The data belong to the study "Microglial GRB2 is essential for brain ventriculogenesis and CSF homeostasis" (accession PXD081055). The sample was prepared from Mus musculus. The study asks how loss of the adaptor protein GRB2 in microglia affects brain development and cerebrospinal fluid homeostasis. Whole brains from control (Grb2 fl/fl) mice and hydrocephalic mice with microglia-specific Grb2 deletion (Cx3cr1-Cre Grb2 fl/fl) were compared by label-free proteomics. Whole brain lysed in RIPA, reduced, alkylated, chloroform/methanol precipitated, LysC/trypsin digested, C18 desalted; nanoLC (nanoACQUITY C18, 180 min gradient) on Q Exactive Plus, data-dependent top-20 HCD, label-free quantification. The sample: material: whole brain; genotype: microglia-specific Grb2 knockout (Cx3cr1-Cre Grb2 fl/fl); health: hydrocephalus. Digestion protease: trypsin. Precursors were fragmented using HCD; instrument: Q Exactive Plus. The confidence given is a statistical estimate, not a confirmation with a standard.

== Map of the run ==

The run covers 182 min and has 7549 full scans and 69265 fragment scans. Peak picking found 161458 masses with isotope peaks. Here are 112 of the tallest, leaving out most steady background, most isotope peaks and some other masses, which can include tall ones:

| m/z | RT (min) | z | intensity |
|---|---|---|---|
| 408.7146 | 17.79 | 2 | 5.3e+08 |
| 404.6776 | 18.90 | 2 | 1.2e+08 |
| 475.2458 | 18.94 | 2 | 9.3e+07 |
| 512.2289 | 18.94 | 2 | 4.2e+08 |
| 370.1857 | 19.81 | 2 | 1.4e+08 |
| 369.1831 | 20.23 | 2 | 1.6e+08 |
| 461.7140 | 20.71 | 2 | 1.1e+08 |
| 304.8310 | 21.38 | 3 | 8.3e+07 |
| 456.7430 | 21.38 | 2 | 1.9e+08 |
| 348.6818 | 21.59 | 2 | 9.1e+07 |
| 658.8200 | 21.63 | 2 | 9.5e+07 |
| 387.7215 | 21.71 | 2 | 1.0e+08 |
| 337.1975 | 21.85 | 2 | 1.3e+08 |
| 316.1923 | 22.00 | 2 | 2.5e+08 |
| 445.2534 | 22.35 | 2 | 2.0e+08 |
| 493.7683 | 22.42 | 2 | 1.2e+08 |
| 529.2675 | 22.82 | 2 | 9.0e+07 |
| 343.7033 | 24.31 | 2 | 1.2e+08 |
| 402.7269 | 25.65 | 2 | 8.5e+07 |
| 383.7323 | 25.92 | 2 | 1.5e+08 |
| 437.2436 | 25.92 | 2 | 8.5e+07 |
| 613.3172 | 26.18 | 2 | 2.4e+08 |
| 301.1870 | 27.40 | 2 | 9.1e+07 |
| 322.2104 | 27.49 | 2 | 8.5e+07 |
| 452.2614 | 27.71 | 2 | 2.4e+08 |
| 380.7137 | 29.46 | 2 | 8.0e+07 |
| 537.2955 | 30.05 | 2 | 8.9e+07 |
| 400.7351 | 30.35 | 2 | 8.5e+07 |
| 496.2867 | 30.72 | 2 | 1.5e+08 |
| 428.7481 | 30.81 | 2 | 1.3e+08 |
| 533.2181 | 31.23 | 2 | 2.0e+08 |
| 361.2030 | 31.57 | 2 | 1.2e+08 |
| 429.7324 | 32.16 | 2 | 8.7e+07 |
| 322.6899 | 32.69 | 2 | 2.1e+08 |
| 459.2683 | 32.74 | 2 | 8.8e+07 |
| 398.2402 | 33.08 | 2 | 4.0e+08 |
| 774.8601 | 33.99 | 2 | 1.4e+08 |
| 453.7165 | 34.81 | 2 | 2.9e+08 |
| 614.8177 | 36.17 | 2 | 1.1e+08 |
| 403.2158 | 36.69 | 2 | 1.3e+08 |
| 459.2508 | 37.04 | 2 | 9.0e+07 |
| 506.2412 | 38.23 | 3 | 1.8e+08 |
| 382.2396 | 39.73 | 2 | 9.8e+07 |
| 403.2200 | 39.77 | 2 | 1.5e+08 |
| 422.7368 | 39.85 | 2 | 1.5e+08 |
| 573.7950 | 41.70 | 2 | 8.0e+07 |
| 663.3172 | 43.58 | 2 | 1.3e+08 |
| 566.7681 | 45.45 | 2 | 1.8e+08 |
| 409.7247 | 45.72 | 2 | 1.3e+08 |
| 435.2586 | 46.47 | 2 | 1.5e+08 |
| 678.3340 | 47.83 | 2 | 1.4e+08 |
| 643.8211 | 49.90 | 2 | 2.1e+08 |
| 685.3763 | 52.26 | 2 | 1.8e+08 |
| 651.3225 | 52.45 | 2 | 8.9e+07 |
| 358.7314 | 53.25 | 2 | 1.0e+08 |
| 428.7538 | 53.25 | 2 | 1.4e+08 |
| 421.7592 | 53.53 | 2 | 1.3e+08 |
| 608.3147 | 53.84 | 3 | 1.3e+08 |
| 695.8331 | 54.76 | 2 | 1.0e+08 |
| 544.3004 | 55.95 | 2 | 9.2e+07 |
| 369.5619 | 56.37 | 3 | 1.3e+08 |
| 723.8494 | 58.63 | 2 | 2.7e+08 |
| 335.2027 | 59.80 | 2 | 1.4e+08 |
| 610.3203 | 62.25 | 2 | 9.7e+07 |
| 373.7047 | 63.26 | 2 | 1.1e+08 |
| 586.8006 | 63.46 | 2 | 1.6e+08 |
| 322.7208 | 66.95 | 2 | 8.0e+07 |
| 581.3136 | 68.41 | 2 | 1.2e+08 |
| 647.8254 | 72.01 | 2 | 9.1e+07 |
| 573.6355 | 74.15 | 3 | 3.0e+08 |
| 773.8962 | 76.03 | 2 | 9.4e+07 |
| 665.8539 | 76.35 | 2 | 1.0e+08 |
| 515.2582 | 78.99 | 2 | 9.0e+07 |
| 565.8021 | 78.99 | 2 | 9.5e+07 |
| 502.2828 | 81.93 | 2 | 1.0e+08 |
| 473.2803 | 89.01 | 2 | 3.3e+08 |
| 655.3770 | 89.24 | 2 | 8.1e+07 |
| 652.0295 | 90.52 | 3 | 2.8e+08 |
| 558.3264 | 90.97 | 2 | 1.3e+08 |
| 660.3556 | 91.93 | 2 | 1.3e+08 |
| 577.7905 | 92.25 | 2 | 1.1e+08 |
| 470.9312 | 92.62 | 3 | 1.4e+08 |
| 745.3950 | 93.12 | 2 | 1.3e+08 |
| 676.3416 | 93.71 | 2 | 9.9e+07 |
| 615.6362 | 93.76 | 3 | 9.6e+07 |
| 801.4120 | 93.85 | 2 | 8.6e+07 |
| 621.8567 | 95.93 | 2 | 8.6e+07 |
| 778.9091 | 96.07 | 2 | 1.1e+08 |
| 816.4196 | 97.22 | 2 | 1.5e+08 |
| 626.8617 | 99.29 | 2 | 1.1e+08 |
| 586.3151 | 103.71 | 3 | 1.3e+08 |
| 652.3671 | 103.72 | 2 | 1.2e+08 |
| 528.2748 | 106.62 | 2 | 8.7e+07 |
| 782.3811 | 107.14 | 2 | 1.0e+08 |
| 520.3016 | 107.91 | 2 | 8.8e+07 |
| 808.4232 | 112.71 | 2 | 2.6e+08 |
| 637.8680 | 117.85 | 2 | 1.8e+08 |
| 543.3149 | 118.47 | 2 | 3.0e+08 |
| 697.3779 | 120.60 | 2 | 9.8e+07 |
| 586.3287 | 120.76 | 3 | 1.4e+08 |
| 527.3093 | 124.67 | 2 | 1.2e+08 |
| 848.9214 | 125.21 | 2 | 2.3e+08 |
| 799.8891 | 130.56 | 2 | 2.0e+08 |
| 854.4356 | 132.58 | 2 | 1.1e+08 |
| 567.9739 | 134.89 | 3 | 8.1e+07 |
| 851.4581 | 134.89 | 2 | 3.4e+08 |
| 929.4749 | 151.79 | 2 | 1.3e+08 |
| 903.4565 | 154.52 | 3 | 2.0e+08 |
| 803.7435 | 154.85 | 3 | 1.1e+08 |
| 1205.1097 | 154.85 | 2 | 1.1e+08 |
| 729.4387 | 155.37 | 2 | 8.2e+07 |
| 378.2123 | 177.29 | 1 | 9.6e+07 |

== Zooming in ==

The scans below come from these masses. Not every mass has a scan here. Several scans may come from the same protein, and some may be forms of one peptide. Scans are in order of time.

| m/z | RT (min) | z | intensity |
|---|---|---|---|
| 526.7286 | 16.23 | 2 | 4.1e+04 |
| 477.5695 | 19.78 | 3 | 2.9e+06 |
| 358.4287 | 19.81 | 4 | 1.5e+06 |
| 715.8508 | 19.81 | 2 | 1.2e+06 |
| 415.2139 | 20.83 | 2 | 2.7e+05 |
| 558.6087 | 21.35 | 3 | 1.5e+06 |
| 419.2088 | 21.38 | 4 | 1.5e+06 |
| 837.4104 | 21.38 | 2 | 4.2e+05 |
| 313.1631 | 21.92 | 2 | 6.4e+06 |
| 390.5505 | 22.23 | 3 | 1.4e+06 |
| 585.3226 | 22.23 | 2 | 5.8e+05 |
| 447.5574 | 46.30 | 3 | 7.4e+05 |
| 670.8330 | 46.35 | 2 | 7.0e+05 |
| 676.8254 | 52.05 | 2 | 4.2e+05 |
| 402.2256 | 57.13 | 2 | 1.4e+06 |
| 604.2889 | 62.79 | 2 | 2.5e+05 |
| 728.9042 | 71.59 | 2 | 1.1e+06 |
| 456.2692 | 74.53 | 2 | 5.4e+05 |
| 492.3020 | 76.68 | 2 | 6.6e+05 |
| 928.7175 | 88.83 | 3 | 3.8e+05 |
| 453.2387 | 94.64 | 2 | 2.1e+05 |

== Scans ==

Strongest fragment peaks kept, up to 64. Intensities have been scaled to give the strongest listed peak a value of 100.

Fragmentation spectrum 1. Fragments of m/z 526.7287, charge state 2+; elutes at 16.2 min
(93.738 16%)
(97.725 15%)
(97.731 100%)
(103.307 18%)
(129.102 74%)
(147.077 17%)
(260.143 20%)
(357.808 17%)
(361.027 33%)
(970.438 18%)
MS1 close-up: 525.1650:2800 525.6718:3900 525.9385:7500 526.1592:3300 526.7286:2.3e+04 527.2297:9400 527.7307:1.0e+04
Ions assigned: none
Candidates:
  KAQDNC(cam)C(cam)R picked at isotope +1, tentative
Source protein: 3-hydroxy-3-methylglutaryl-coenzyme A reductase (Hmgcr, Q01237), if the peptide is right

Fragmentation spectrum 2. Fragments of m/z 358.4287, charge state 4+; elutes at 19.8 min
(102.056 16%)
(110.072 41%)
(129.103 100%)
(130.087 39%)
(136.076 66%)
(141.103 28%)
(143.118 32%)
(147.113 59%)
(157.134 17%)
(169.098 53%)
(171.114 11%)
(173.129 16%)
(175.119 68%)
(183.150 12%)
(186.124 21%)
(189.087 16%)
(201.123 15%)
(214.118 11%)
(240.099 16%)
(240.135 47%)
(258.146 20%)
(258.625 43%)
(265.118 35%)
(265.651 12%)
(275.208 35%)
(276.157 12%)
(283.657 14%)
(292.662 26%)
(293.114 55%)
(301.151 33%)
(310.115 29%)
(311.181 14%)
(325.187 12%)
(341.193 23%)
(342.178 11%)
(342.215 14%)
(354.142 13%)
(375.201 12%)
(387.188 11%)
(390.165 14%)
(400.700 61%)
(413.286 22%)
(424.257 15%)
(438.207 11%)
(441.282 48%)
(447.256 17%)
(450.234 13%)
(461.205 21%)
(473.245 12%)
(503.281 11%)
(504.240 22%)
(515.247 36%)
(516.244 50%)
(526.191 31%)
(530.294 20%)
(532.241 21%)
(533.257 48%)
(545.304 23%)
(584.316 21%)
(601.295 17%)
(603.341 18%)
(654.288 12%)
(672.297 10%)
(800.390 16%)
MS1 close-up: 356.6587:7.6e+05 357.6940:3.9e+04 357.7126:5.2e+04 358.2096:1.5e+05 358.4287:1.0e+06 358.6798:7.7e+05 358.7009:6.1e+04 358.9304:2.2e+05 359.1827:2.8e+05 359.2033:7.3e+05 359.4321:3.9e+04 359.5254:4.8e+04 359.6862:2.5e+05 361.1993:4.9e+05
Ions assigned:
y1 +K: 147.113
y2 +K: 275.208
y4 +GD: 447.256
y5 +H: 584.316
y5++: 292.662
y7 +SE: 800.390
y7++: 400.700
y8++ +V: 450.234
b2 +YE: 293.114
b3 +P: 390.165
b4 +A: 461.205
b5 +A: 532.241
y1-H2O: 129.103
y1-NH3: 130.087
y5-H2O++: 283.657
a2: 265.118
internal PAA: 240.135
internal AVS: 258.146
internal GDK: 301.151
internal HGD: 310.115
internal SEH: 354.142
internal AVSE: 387.188
internal HGDK: 438.207
imm E: 102.056
imm H: 110.072
imm Y: 136.076
Candidates:
  YEPAAVSEHGDKK, firm
Source protein: Sodium/potassium-transporting ATPase subunit alpha-1 (Atp1a1, Q8VDN2)

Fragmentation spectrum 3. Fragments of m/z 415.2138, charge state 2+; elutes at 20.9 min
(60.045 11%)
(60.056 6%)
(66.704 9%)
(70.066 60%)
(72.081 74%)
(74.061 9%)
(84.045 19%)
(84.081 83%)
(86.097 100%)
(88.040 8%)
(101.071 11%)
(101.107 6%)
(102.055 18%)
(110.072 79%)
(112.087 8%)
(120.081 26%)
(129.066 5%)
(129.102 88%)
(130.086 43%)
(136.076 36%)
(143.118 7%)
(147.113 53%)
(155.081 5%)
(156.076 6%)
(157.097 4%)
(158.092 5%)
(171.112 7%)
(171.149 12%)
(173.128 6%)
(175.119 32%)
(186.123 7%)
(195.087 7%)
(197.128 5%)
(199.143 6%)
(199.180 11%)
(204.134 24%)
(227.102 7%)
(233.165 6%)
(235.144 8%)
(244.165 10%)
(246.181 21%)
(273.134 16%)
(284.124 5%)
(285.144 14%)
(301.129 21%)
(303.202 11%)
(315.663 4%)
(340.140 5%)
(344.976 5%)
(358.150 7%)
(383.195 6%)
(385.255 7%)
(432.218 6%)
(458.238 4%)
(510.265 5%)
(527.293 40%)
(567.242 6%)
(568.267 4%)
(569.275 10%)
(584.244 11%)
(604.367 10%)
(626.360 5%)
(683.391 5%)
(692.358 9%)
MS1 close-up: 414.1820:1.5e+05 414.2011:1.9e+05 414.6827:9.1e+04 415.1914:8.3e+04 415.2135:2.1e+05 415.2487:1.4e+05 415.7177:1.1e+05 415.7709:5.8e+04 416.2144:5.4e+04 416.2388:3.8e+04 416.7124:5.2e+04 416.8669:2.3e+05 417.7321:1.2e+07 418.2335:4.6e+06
Ions assigned:
y1 +K: 147.113
y2 +V: 246.181
y6: 692.358
b2 +HY: 301.129
b3 +G: 358.150
b5 +PE: 584.244
y1-H2O: 129.102
y1-NH3: 130.086
b3-H2O: 340.140
a2: 273.134
internal GPE: 284.124
imm P: 70.066
imm V: 72.081
imm E-H2O: 84.045
imm K-NH3: 84.081
imm K: 101.107
imm E: 102.055
imm H: 110.072
imm Y: 136.076
Candidates:
  HYGPEVK, firm
Source protein: Dedicator of cytokinesis protein 9 (Dock9, Q8BIK4)

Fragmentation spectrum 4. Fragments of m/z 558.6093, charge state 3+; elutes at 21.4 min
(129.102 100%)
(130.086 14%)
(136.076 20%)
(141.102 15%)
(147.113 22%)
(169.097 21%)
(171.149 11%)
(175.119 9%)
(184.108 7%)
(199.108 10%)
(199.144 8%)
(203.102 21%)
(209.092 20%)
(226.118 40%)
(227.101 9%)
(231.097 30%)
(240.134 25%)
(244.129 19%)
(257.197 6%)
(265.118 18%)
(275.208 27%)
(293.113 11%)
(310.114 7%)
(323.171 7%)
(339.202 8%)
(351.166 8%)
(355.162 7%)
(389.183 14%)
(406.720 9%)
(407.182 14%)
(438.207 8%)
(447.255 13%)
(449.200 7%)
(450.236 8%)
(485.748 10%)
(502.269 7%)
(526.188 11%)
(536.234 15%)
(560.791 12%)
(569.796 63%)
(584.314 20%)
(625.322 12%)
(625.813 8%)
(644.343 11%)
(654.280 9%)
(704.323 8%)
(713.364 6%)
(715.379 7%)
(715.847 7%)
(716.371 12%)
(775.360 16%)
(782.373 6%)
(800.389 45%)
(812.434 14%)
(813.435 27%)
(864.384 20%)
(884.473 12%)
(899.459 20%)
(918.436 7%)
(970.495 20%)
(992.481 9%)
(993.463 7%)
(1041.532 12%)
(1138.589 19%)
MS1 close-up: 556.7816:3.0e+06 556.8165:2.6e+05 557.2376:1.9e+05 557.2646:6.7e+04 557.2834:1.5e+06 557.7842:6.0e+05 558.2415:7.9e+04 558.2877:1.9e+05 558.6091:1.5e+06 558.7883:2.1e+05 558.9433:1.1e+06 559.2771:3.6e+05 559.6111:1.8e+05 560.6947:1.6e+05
Compared with scan 2, this peptide measures about 243.12 Da heavier. The peaks in common include scan 2's y1, y2, y4, y5, y7 and y8++. Moved by the same mass: scan 2's b2 to 536.234 (b4 here), b4 to 704.323 (b6 here), b5 to 775.360 (b7 here).
Ions assigned:
y1 +K: 147.113
y2 +K: 275.208
y4 +GD: 447.255
y5 +H: 584.314
y6 +E: 713.364
y7 +S: 800.389
y8 +V: 899.459
y8++: 450.236
y9 +A: 970.495
y9++: 485.748
y10 +A: 1041.532
y11 +P: 1138.589
y11++: 569.796
y13++ +YE: 715.847
b2 +DK: 244.129
b4 +YE: 536.234
b6 +PA: 704.323
b7 +A: 775.360
y1-H2O: 129.102
y1-NH3: 130.086
y2-H2O: 257.197
y7-H2O: 782.373
y11-H2O++: 560.791
b2-H2O: 226.118
b2-NH3: 227.101
b3-H2O: 389.183
internal PA-CO: 141.102
internal PA: 169.097
internal PAA: 240.134
internal YE-CO: 265.118
internal YE: 293.113
internal HGD: 310.114
internal PAAV: 339.202
internal HGDK: 438.207
imm Y: 136.076
Candidates:
  DKYEPAAVSEHGDKK, firm
Source protein: Sodium/potassium-transporting ATPase subunit alpha-1 (Atp1a1, Q8VDN2)

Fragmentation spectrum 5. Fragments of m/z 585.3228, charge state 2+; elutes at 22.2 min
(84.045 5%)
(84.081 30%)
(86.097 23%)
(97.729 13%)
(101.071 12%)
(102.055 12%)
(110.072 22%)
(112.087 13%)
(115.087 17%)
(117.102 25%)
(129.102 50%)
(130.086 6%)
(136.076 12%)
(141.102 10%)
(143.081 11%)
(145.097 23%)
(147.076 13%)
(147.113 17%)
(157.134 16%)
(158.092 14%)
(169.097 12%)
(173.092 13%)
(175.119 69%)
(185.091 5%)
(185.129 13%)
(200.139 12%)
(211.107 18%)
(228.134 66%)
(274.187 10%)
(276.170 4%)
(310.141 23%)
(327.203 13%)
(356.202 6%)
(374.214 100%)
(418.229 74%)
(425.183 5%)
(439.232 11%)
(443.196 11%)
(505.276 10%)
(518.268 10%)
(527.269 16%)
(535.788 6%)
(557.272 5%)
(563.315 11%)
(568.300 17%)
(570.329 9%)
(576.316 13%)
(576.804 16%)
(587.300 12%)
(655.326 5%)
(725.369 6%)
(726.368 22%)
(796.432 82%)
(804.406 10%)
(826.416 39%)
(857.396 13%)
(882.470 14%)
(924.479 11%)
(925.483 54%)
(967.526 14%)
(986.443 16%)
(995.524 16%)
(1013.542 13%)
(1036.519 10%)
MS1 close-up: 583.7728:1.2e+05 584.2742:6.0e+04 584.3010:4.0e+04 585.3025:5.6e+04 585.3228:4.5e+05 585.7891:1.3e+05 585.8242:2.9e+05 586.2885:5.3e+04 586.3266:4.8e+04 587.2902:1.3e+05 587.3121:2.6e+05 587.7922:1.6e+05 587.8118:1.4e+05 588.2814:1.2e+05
Ions assigned:
y1 +R: 175.119
y3 +QA: 374.214
y9++: 535.788
b2 +VQ: 228.134
b3 +V: 327.203
b7: 796.432
b9 +QA: 995.524
y1-NH3: 158.092
y3-H2O: 356.202
y6-NH3: 725.369
y7-NH3: 826.416
y8-NH3: 925.483
b2-NH3: 211.107
a2: 200.139
a9: 967.526
precursor-H2O++: 576.316
precursor-NH3++: 576.804
imm Q-NH3: 84.045
imm Q: 101.071
imm R-NH3: 112.087
Candidates:
  VQVTRPDQAR, firm
Source protein: Cannabinoid receptor 1 (Cnr1, P47746)

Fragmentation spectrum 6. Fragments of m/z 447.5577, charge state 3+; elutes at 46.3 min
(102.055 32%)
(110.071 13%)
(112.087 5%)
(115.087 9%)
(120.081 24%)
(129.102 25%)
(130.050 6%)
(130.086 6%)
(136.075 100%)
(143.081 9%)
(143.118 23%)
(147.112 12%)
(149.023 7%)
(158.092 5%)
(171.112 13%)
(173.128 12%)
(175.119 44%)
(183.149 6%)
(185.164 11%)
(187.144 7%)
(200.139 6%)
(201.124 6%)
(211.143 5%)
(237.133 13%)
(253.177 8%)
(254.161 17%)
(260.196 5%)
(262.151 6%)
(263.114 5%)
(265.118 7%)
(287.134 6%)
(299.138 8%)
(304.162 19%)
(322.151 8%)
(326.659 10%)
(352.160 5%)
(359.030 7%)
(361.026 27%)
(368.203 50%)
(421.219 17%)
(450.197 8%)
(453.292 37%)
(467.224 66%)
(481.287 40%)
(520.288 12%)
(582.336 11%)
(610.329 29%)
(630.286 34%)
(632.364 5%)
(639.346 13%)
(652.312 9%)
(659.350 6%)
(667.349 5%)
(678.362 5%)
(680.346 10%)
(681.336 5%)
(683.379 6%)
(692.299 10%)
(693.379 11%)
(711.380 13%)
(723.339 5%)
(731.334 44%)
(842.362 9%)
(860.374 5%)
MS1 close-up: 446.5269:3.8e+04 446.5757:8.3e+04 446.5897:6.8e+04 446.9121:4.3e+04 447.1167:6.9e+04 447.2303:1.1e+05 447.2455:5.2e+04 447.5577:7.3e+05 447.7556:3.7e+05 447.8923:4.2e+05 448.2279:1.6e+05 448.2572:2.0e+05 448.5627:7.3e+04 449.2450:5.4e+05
Ions assigned:
y1 +R: 175.119
y2 +E: 304.162
y3 +Y: 467.224
y4 +Y: 630.286
y5 +T: 731.334
y6 +E: 860.374
b2 +RP: 254.161
b3 +N: 368.203
b4 +L: 481.287
b5 +E: 610.329
b6 +T: 711.380
y1-NH3: 158.092
y2-NH3: 287.134
y3-NH3: 450.197
y6-H2O: 842.362
b2-NH3: 237.133
a4: 453.292
a5: 582.336
a6: 683.379
internal TY: 265.118
imm E: 102.055
imm R-NH3: 112.087
imm Y: 136.075
Candidates:
  RPNLETYYER, firm
Source protein: Ganglioside-induced differentiation-associated protein 1 (Gdap1, O88741)

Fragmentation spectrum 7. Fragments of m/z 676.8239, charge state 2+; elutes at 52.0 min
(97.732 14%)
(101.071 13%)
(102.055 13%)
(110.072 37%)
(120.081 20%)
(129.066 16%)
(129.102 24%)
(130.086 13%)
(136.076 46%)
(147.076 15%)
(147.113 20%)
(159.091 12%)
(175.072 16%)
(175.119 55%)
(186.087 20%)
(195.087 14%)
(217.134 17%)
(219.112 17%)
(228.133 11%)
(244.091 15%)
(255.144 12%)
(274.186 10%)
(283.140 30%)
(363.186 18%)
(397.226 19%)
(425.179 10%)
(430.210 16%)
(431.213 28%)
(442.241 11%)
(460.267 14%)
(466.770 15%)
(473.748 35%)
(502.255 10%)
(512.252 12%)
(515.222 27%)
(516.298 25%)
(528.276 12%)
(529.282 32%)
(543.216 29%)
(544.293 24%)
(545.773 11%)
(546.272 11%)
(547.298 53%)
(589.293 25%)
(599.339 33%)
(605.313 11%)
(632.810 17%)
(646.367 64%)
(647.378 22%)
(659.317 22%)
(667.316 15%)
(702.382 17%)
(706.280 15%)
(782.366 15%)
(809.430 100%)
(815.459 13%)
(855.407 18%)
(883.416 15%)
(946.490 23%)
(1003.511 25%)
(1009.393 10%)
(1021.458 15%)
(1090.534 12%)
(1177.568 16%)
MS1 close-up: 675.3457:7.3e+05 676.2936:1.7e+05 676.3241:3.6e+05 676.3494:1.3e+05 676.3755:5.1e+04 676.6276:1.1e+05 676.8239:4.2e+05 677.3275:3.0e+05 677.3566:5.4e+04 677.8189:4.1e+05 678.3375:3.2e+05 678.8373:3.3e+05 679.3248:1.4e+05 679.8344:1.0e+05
Ions assigned:
y1 +R: 175.119
y2 +V: 274.186
y3 +W: 460.267
y4 +S: 547.298
y5 +V: 646.367
y6 +Y: 809.430
y7 +H: 946.490
y7++: 473.748
y8 +G: 1003.511
y8++: 502.255
y9 +S: 1090.534
y9++: 545.773
y10 +S: 1177.568
y10++: 589.293
y11++ +S: 632.810
b2 +SS: 175.072
b6: 543.216
b7 +Y: 706.280
y4-H2O: 529.282
b3-H2O: 244.091
a2: 147.076
a6: 515.222
precursor-H2O++: 667.316
internal GH: 195.087
imm H: 110.072
imm Y: 136.076
imm W: 159.091
y9++ iso1: 546.272
Candidates:
  SSSSGHYVSWVR picked at isotope +1, good
Source protein: Ubiquitin carboxyl-terminal hydrolase 14 (Usp14, Q9JMA1)

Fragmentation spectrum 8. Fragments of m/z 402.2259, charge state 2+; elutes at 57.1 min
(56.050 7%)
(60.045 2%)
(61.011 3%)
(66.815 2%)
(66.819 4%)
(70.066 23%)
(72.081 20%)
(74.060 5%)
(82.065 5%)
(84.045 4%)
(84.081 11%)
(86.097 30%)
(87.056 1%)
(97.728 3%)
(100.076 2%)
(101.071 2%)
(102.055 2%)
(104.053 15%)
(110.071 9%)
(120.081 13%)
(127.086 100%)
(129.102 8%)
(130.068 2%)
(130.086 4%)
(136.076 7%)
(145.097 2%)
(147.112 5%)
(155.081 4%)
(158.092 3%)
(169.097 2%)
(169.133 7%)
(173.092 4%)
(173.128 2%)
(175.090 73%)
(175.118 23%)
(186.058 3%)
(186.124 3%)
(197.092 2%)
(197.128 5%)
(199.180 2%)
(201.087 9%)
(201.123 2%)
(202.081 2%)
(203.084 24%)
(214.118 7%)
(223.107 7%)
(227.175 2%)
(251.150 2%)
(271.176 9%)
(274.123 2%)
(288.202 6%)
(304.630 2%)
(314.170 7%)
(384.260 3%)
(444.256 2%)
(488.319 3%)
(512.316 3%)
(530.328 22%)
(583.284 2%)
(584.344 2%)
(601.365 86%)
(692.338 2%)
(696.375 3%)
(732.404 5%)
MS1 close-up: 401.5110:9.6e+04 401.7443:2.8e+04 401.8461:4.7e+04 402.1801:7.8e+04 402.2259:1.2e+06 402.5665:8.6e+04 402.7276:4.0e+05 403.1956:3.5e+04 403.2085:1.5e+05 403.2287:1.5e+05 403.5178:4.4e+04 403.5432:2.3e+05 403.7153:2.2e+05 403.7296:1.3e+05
Ions assigned:
y1 +R: 175.118
y2 +L: 288.202
y4 +EI: 530.328
y5 +A: 601.365
y6 +M: 732.404
b2 +AM: 203.084
b3 +A: 274.123
y1-NH3: 158.092
y2-NH3: 271.176
y3-NH3: 384.260
y4-H2O: 512.316
y5-NH3: 584.344
a2: 175.090
internal AE-CO: 173.092
internal IL-CO: 199.180
internal AE: 201.087
internal IL: 227.175
internal AEI: 314.170
imm E-H2O: 84.045
imm L/I: 86.097
imm E: 102.055
imm M: 104.053
Candidates:
  AMAEILR, firm
Source protein: Metabotropic glutamate receptor 3 (Grm3, Q9QYS2) (or a close relative)

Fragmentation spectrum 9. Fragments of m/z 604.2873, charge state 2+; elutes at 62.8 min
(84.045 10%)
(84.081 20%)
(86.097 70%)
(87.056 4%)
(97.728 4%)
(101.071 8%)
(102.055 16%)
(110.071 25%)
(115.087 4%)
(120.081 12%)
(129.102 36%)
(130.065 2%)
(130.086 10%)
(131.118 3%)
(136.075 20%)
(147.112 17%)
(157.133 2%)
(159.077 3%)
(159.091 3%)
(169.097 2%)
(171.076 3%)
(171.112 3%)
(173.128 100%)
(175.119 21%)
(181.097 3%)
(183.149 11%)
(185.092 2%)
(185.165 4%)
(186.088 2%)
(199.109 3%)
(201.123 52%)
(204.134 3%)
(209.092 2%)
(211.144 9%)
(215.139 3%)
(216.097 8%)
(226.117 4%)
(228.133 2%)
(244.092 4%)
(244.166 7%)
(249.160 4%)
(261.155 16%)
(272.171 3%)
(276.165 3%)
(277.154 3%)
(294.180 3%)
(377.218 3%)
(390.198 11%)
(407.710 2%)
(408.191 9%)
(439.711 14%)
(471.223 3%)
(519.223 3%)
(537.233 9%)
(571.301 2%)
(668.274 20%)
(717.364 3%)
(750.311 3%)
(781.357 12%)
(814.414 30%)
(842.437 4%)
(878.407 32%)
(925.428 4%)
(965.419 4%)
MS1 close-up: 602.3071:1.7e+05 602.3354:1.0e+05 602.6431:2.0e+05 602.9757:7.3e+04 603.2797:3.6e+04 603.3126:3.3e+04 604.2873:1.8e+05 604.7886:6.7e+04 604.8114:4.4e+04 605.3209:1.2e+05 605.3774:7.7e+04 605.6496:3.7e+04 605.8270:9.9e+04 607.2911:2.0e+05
Ions assigned:
y1 +K: 147.112
y2 +N: 261.155
y3 +M(ox): 408.191
y4 +E: 537.233
y5 +M: 668.274
y6 +L: 781.357
y7 +P: 878.407
y7++: 439.711
b2 +SL: 201.123
y1-H2O: 129.102
y1-NH3: 130.086
y4-H2O: 519.223
y7-CH4SO: 814.414
y7-CH4SO++: 407.710
a2: 173.128
internal PL-CO: 183.149
internal PL: 211.144
internal EPLM: 471.223
imm E-H2O: 84.045
imm K-NH3: 84.081
imm L/I: 86.097
imm N: 87.056
imm E: 102.055
Candidates:
  SLEPLMEM(ox)NK, firm
Source protein: Disks large homolog 2 (Dlg2, Q91XM9)

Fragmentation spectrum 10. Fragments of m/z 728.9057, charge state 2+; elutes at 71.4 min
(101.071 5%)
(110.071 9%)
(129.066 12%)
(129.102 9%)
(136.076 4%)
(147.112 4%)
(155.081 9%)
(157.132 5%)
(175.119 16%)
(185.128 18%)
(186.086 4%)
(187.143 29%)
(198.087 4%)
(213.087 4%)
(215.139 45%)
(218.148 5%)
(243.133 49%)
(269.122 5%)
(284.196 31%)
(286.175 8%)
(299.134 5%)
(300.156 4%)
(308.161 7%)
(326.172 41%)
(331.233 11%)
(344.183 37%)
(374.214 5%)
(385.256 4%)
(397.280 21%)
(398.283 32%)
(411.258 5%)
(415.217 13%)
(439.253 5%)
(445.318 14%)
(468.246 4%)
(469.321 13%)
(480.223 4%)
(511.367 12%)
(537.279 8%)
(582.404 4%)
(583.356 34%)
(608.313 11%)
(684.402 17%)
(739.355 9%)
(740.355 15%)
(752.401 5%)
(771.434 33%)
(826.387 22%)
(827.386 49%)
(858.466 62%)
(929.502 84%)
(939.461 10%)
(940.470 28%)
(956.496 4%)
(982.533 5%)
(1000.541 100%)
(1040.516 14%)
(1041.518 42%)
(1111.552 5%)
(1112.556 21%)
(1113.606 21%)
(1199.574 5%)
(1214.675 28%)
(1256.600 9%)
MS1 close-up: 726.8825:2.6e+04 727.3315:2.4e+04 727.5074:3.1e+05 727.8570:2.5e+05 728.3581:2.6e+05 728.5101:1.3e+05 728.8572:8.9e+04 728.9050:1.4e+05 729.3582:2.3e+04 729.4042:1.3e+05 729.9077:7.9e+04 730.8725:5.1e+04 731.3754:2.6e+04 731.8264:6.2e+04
Ions assigned:
y1 +R: 175.119
y3 +PI: 385.256
y5 +PT: 583.356
y6 +T: 684.402
y7 +S: 771.434
y8 +S: 858.466
y9 +A: 929.502
y10 +A: 1000.541
y12 +TI: 1214.675
b2 +IE: 243.133
b3 +T: 344.183
y10-H2O: 982.533
b3-H2O: 326.172
b4-H2O: 439.253
a2: 215.139
internal IA-CO: 157.132
internal IA: 185.128
internal TIA: 286.175
internal TPT: 300.156
internal ETIA: 415.217
Candidates:
  IETIAASSTPTPIR, firm
Source protein: Arf-GAP with GTPase, ANK repeat and PH domain-containing protein 3 (Agap3, Q8VHH5)
Probable co-eluting peptide: AGAGSATLSMAYAGAR, charge 2, m/z 727.86; its peaks: b2 129.066, y4 374.214, y5 537.279, y6 608.313, y7 739.355, y8 826.387, y10 1040.516, y11 1111.552

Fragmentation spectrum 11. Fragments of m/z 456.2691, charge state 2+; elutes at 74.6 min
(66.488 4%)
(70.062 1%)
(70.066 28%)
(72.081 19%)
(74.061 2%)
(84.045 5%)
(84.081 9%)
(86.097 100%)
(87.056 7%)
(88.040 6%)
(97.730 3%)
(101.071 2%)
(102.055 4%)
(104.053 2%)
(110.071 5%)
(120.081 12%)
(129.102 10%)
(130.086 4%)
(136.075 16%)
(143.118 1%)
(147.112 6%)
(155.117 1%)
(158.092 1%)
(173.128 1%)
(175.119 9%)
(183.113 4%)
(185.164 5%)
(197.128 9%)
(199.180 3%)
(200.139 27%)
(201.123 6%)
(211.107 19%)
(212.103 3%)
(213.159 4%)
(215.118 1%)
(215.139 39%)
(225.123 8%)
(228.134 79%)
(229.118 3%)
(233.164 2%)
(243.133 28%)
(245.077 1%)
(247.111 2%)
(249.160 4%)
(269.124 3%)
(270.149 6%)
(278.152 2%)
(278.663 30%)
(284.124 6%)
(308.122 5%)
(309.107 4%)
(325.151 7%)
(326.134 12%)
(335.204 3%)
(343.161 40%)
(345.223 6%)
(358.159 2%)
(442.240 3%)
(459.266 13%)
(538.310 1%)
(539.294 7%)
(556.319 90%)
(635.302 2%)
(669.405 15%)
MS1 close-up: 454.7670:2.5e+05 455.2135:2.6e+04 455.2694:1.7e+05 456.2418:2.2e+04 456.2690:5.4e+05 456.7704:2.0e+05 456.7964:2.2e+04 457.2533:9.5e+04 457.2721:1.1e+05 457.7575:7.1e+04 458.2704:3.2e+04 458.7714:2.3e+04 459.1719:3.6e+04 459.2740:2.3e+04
Ions assigned:
y1 +R: 175.119
y3 +GL: 345.223
y4 +N: 459.266
y5 +P: 556.319
y5++: 278.663
y6 +L: 669.405
y6++: 335.204
b2 +EL: 243.133
y1-NH3: 158.092
y4-NH3: 442.240
y5-NH3: 539.294
y5-NH3++: 270.149
b2-H2O: 225.123
a1: 102.055
a2: 215.139
internal PN: 212.103
internal PNG: 269.124
imm P: 70.066
imm E-H2O: 84.045
imm L/I: 86.097
imm N: 87.056
Candidates:
  ELLPNGLR, firm
Source protein: Importin-9 (Ipo9, Q91YE6)

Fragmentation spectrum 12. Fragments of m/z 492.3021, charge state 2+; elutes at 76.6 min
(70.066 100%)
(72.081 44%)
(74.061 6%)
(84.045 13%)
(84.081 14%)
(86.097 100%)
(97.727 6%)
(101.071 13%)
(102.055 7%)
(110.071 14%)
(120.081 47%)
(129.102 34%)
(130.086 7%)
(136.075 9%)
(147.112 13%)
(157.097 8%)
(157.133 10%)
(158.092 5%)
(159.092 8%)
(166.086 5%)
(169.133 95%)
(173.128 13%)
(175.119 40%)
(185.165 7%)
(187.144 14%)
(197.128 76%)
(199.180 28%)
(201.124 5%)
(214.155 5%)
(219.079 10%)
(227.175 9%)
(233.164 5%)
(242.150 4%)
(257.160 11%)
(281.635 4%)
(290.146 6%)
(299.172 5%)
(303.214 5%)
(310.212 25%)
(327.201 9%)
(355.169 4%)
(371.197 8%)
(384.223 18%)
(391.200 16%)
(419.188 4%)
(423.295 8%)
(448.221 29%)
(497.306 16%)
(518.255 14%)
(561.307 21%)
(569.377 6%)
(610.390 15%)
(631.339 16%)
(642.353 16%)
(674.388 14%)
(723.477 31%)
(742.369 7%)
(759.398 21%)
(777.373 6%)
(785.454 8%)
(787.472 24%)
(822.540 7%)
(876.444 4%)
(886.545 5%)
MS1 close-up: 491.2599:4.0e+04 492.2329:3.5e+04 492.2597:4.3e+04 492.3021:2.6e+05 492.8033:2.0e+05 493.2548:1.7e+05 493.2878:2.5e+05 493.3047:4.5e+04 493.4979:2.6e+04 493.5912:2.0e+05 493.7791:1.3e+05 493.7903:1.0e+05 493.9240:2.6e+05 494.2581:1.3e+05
Ions assigned:
y1 +K: 147.112
y3 +PM(ox): 391.200
y4 +G: 448.221
y5 +L: 561.307
y6 +I: 674.388
y7 +I: 787.472
y8 +V: 886.545
b2 +PV: 197.128
b3 +I: 310.212
b4 +I: 423.295
y1-H2O: 129.102
y1-NH3: 130.086
y3-CH4SO: 327.201
y4-CH4SO: 384.223
y5-CH4SO: 497.306
y6-CH4SO: 610.390
y7-CH4SO: 723.477
y8-CH4SO: 822.540
a2: 169.133
internal II-CO: 199.180
internal II: 227.175
imm P: 70.066
imm V: 72.081
imm K-NH3: 84.081
imm L/I: 86.097
Candidates:
  PVIILGPM(ox)K, firm
Source protein: Disks large homolog 2 (Dlg2, Q91XM9) (or a close relative)

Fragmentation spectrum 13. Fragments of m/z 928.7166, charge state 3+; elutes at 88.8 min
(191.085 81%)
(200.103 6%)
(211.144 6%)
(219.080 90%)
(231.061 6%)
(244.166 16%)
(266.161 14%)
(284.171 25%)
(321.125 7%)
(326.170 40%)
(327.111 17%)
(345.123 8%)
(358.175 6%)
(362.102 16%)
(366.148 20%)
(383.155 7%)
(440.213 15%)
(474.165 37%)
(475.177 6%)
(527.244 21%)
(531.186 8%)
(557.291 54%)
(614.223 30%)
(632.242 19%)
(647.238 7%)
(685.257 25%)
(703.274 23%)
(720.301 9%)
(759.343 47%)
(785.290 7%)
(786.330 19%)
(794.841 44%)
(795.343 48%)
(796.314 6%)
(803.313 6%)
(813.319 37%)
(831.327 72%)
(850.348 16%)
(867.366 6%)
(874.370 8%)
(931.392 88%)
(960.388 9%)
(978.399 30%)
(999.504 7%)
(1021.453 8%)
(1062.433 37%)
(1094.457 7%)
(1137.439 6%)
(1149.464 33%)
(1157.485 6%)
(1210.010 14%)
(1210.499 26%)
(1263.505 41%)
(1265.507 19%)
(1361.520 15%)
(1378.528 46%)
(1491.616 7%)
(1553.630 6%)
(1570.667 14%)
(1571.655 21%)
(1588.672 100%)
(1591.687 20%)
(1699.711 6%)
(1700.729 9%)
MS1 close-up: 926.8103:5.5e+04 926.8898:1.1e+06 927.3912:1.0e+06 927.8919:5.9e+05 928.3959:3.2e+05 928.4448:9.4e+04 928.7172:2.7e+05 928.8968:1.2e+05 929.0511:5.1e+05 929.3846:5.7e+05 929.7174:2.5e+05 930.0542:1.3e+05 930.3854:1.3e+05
Ions assigned:
y2 +HK: 284.171
y4 +C(cam)L: 557.291
y6 +SD: 759.343
y7 +D: 874.370
y8 +G: 931.392
y9 +M: 1062.433
y10 +S: 1149.464
y11 +N: 1263.505
y12 +D: 1378.528
y13 +L: 1491.616
y14 +P: 1588.672
y14++: 794.841
y22++: 1210.010
b2 +SM: 219.080
b3 +F: 366.148
y2-H2O: 266.161
y12-NH3: 1361.520
y14-H2O: 1570.667
y14-NH3: 1571.655
y14-NH3++: 786.330
y15-NH3: 1699.711
y15-NH3++: 850.348
a2: 191.085
internal AQ: 200.103
internal PL: 211.144
internal PLD: 326.170
internal PSC(cam)-H2O: 327.111
internal PSC(cam): 345.123
internal PLDN: 440.213
internal PSC(cam)E: 474.165
internal PLDNS: 527.244
internal PSC(cam)EG: 531.186
y14++ iso1: 795.343
y15-NH3 iso1: 1700.729
Candidates:
  SMFPSC(cam)EGTAQPLDNSMGDSDC(cam)LHK, firm
Source protein: Cannabinoid receptor 1 (Cnr1, P47746)

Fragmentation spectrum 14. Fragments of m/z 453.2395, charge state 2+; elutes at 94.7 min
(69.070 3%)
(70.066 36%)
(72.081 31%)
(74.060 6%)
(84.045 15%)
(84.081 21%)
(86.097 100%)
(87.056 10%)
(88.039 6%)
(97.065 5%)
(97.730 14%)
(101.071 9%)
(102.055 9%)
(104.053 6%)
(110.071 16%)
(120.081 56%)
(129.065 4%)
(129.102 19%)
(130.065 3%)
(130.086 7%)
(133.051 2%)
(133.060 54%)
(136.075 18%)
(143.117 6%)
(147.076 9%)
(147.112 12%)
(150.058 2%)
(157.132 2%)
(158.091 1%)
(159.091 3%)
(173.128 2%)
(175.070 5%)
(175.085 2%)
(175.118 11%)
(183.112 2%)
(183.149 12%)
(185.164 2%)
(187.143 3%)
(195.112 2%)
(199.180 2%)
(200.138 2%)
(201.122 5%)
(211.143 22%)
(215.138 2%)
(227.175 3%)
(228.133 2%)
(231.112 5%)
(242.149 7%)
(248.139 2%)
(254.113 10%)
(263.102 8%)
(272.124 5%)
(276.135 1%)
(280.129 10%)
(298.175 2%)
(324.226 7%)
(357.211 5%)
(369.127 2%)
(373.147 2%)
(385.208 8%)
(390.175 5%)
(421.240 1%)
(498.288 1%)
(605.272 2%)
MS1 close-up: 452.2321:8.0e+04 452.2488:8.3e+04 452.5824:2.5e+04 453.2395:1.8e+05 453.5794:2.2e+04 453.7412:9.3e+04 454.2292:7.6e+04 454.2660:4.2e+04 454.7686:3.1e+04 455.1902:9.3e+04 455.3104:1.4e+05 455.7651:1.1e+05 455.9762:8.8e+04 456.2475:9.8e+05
Ions assigned:
y1 +N: 133.060
y2 +F: 280.129
b2 +SS: 175.070
b3 +P: 272.124
b4 +L: 385.208
b5 +I: 498.288
y2-NH3: 263.102
y3-H2O: 390.175
b3-H2O: 254.113
a2: 147.076
a4: 357.211
internal PL-CO: 183.149
internal LI-CO: 199.180
internal PL: 211.143
internal LI: 227.175
internal IQ: 242.149
internal QF-CO: 248.139
internal QF: 276.135
internal SPL: 298.175
internal PLI: 324.226
imm P: 70.066
imm Q-NH3: 84.045
imm L/I: 86.097
imm N: 87.056
imm Q: 101.071
imm F: 120.081
Candidates:
  SSPLIQFN, firm
Source protein: AP-2 complex subunit alpha-2 (Ap2a2, P17427)

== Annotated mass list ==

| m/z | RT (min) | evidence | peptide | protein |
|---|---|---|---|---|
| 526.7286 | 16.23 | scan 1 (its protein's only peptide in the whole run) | KAQDNC(cam)C(cam)R picked at isotope +1 (uncertain) | Hmgcr, if the peptide is right (rests on one peptide) |
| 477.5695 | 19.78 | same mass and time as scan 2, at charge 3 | YEPAAVSEHGDKK | Atp1a1 |
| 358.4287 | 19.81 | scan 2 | YEPAAVSEHGDKK | Atp1a1 |
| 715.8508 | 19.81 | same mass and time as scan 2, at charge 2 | YEPAAVSEHGDKK | Atp1a1 |
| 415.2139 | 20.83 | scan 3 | HYGPEVK | Dock9 |
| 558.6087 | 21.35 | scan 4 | DKYEPAAVSEHGDKK | Atp1a1 |
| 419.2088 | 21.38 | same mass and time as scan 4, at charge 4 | DKYEPAAVSEHGDKK | Atp1a1 |
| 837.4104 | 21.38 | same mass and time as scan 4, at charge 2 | DKYEPAAVSEHGDKK | Atp1a1 |
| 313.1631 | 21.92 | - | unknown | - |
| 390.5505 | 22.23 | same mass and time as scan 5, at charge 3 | VQVTRPDQAR | Cnr1 |
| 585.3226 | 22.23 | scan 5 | VQVTRPDQAR | Cnr1 |
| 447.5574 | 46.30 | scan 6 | RPNLETYYER | Gdap1 |
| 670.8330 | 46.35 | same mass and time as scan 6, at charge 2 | RPNLETYYER | Gdap1 |
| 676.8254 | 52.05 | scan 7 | SSSSGHYVSWVR picked at isotope +1 | Usp14 |
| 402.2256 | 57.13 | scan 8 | AMAEILR | Grm3 (or a close relative) |
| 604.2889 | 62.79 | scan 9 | SLEPLMEM(ox)NK | Dlg2 |
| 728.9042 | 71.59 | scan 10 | IETIAASSTPTPIR | Agap3 |
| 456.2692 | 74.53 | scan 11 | ELLPNGLR | Ipo9 |
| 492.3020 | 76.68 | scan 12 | PVIILGPM(ox)K | Dlg2 (or a close relative) |
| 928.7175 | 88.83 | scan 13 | SMFPSC(cam)EGTAQPLDNSMGDSDC(cam)LHK | Cnr1 |
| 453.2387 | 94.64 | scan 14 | SSPLIQFN | Ap2a2 |

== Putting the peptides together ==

- Scans 2 and 4: 2 peptides of Sodium/potassium-transporting ATPase subunit alpha-1 (Atp1a1, Q8VDN2). These scans cover residues 8-22 of its 1023 residues.
- Scans 5 and 13: 2 peptides of Cannabinoid receptor 1 (Cnr1, P47746). These scans cover residues 328-337 and 411-435 of its 473 residues.
- Scans 9 and 12: 2 peptides of Disks large homolog 2 (Dlg2, Q91XM9). These scans cover residues 664-672 and 782-791 of its 852 residues. 1 of the peptides could also come from a close relative.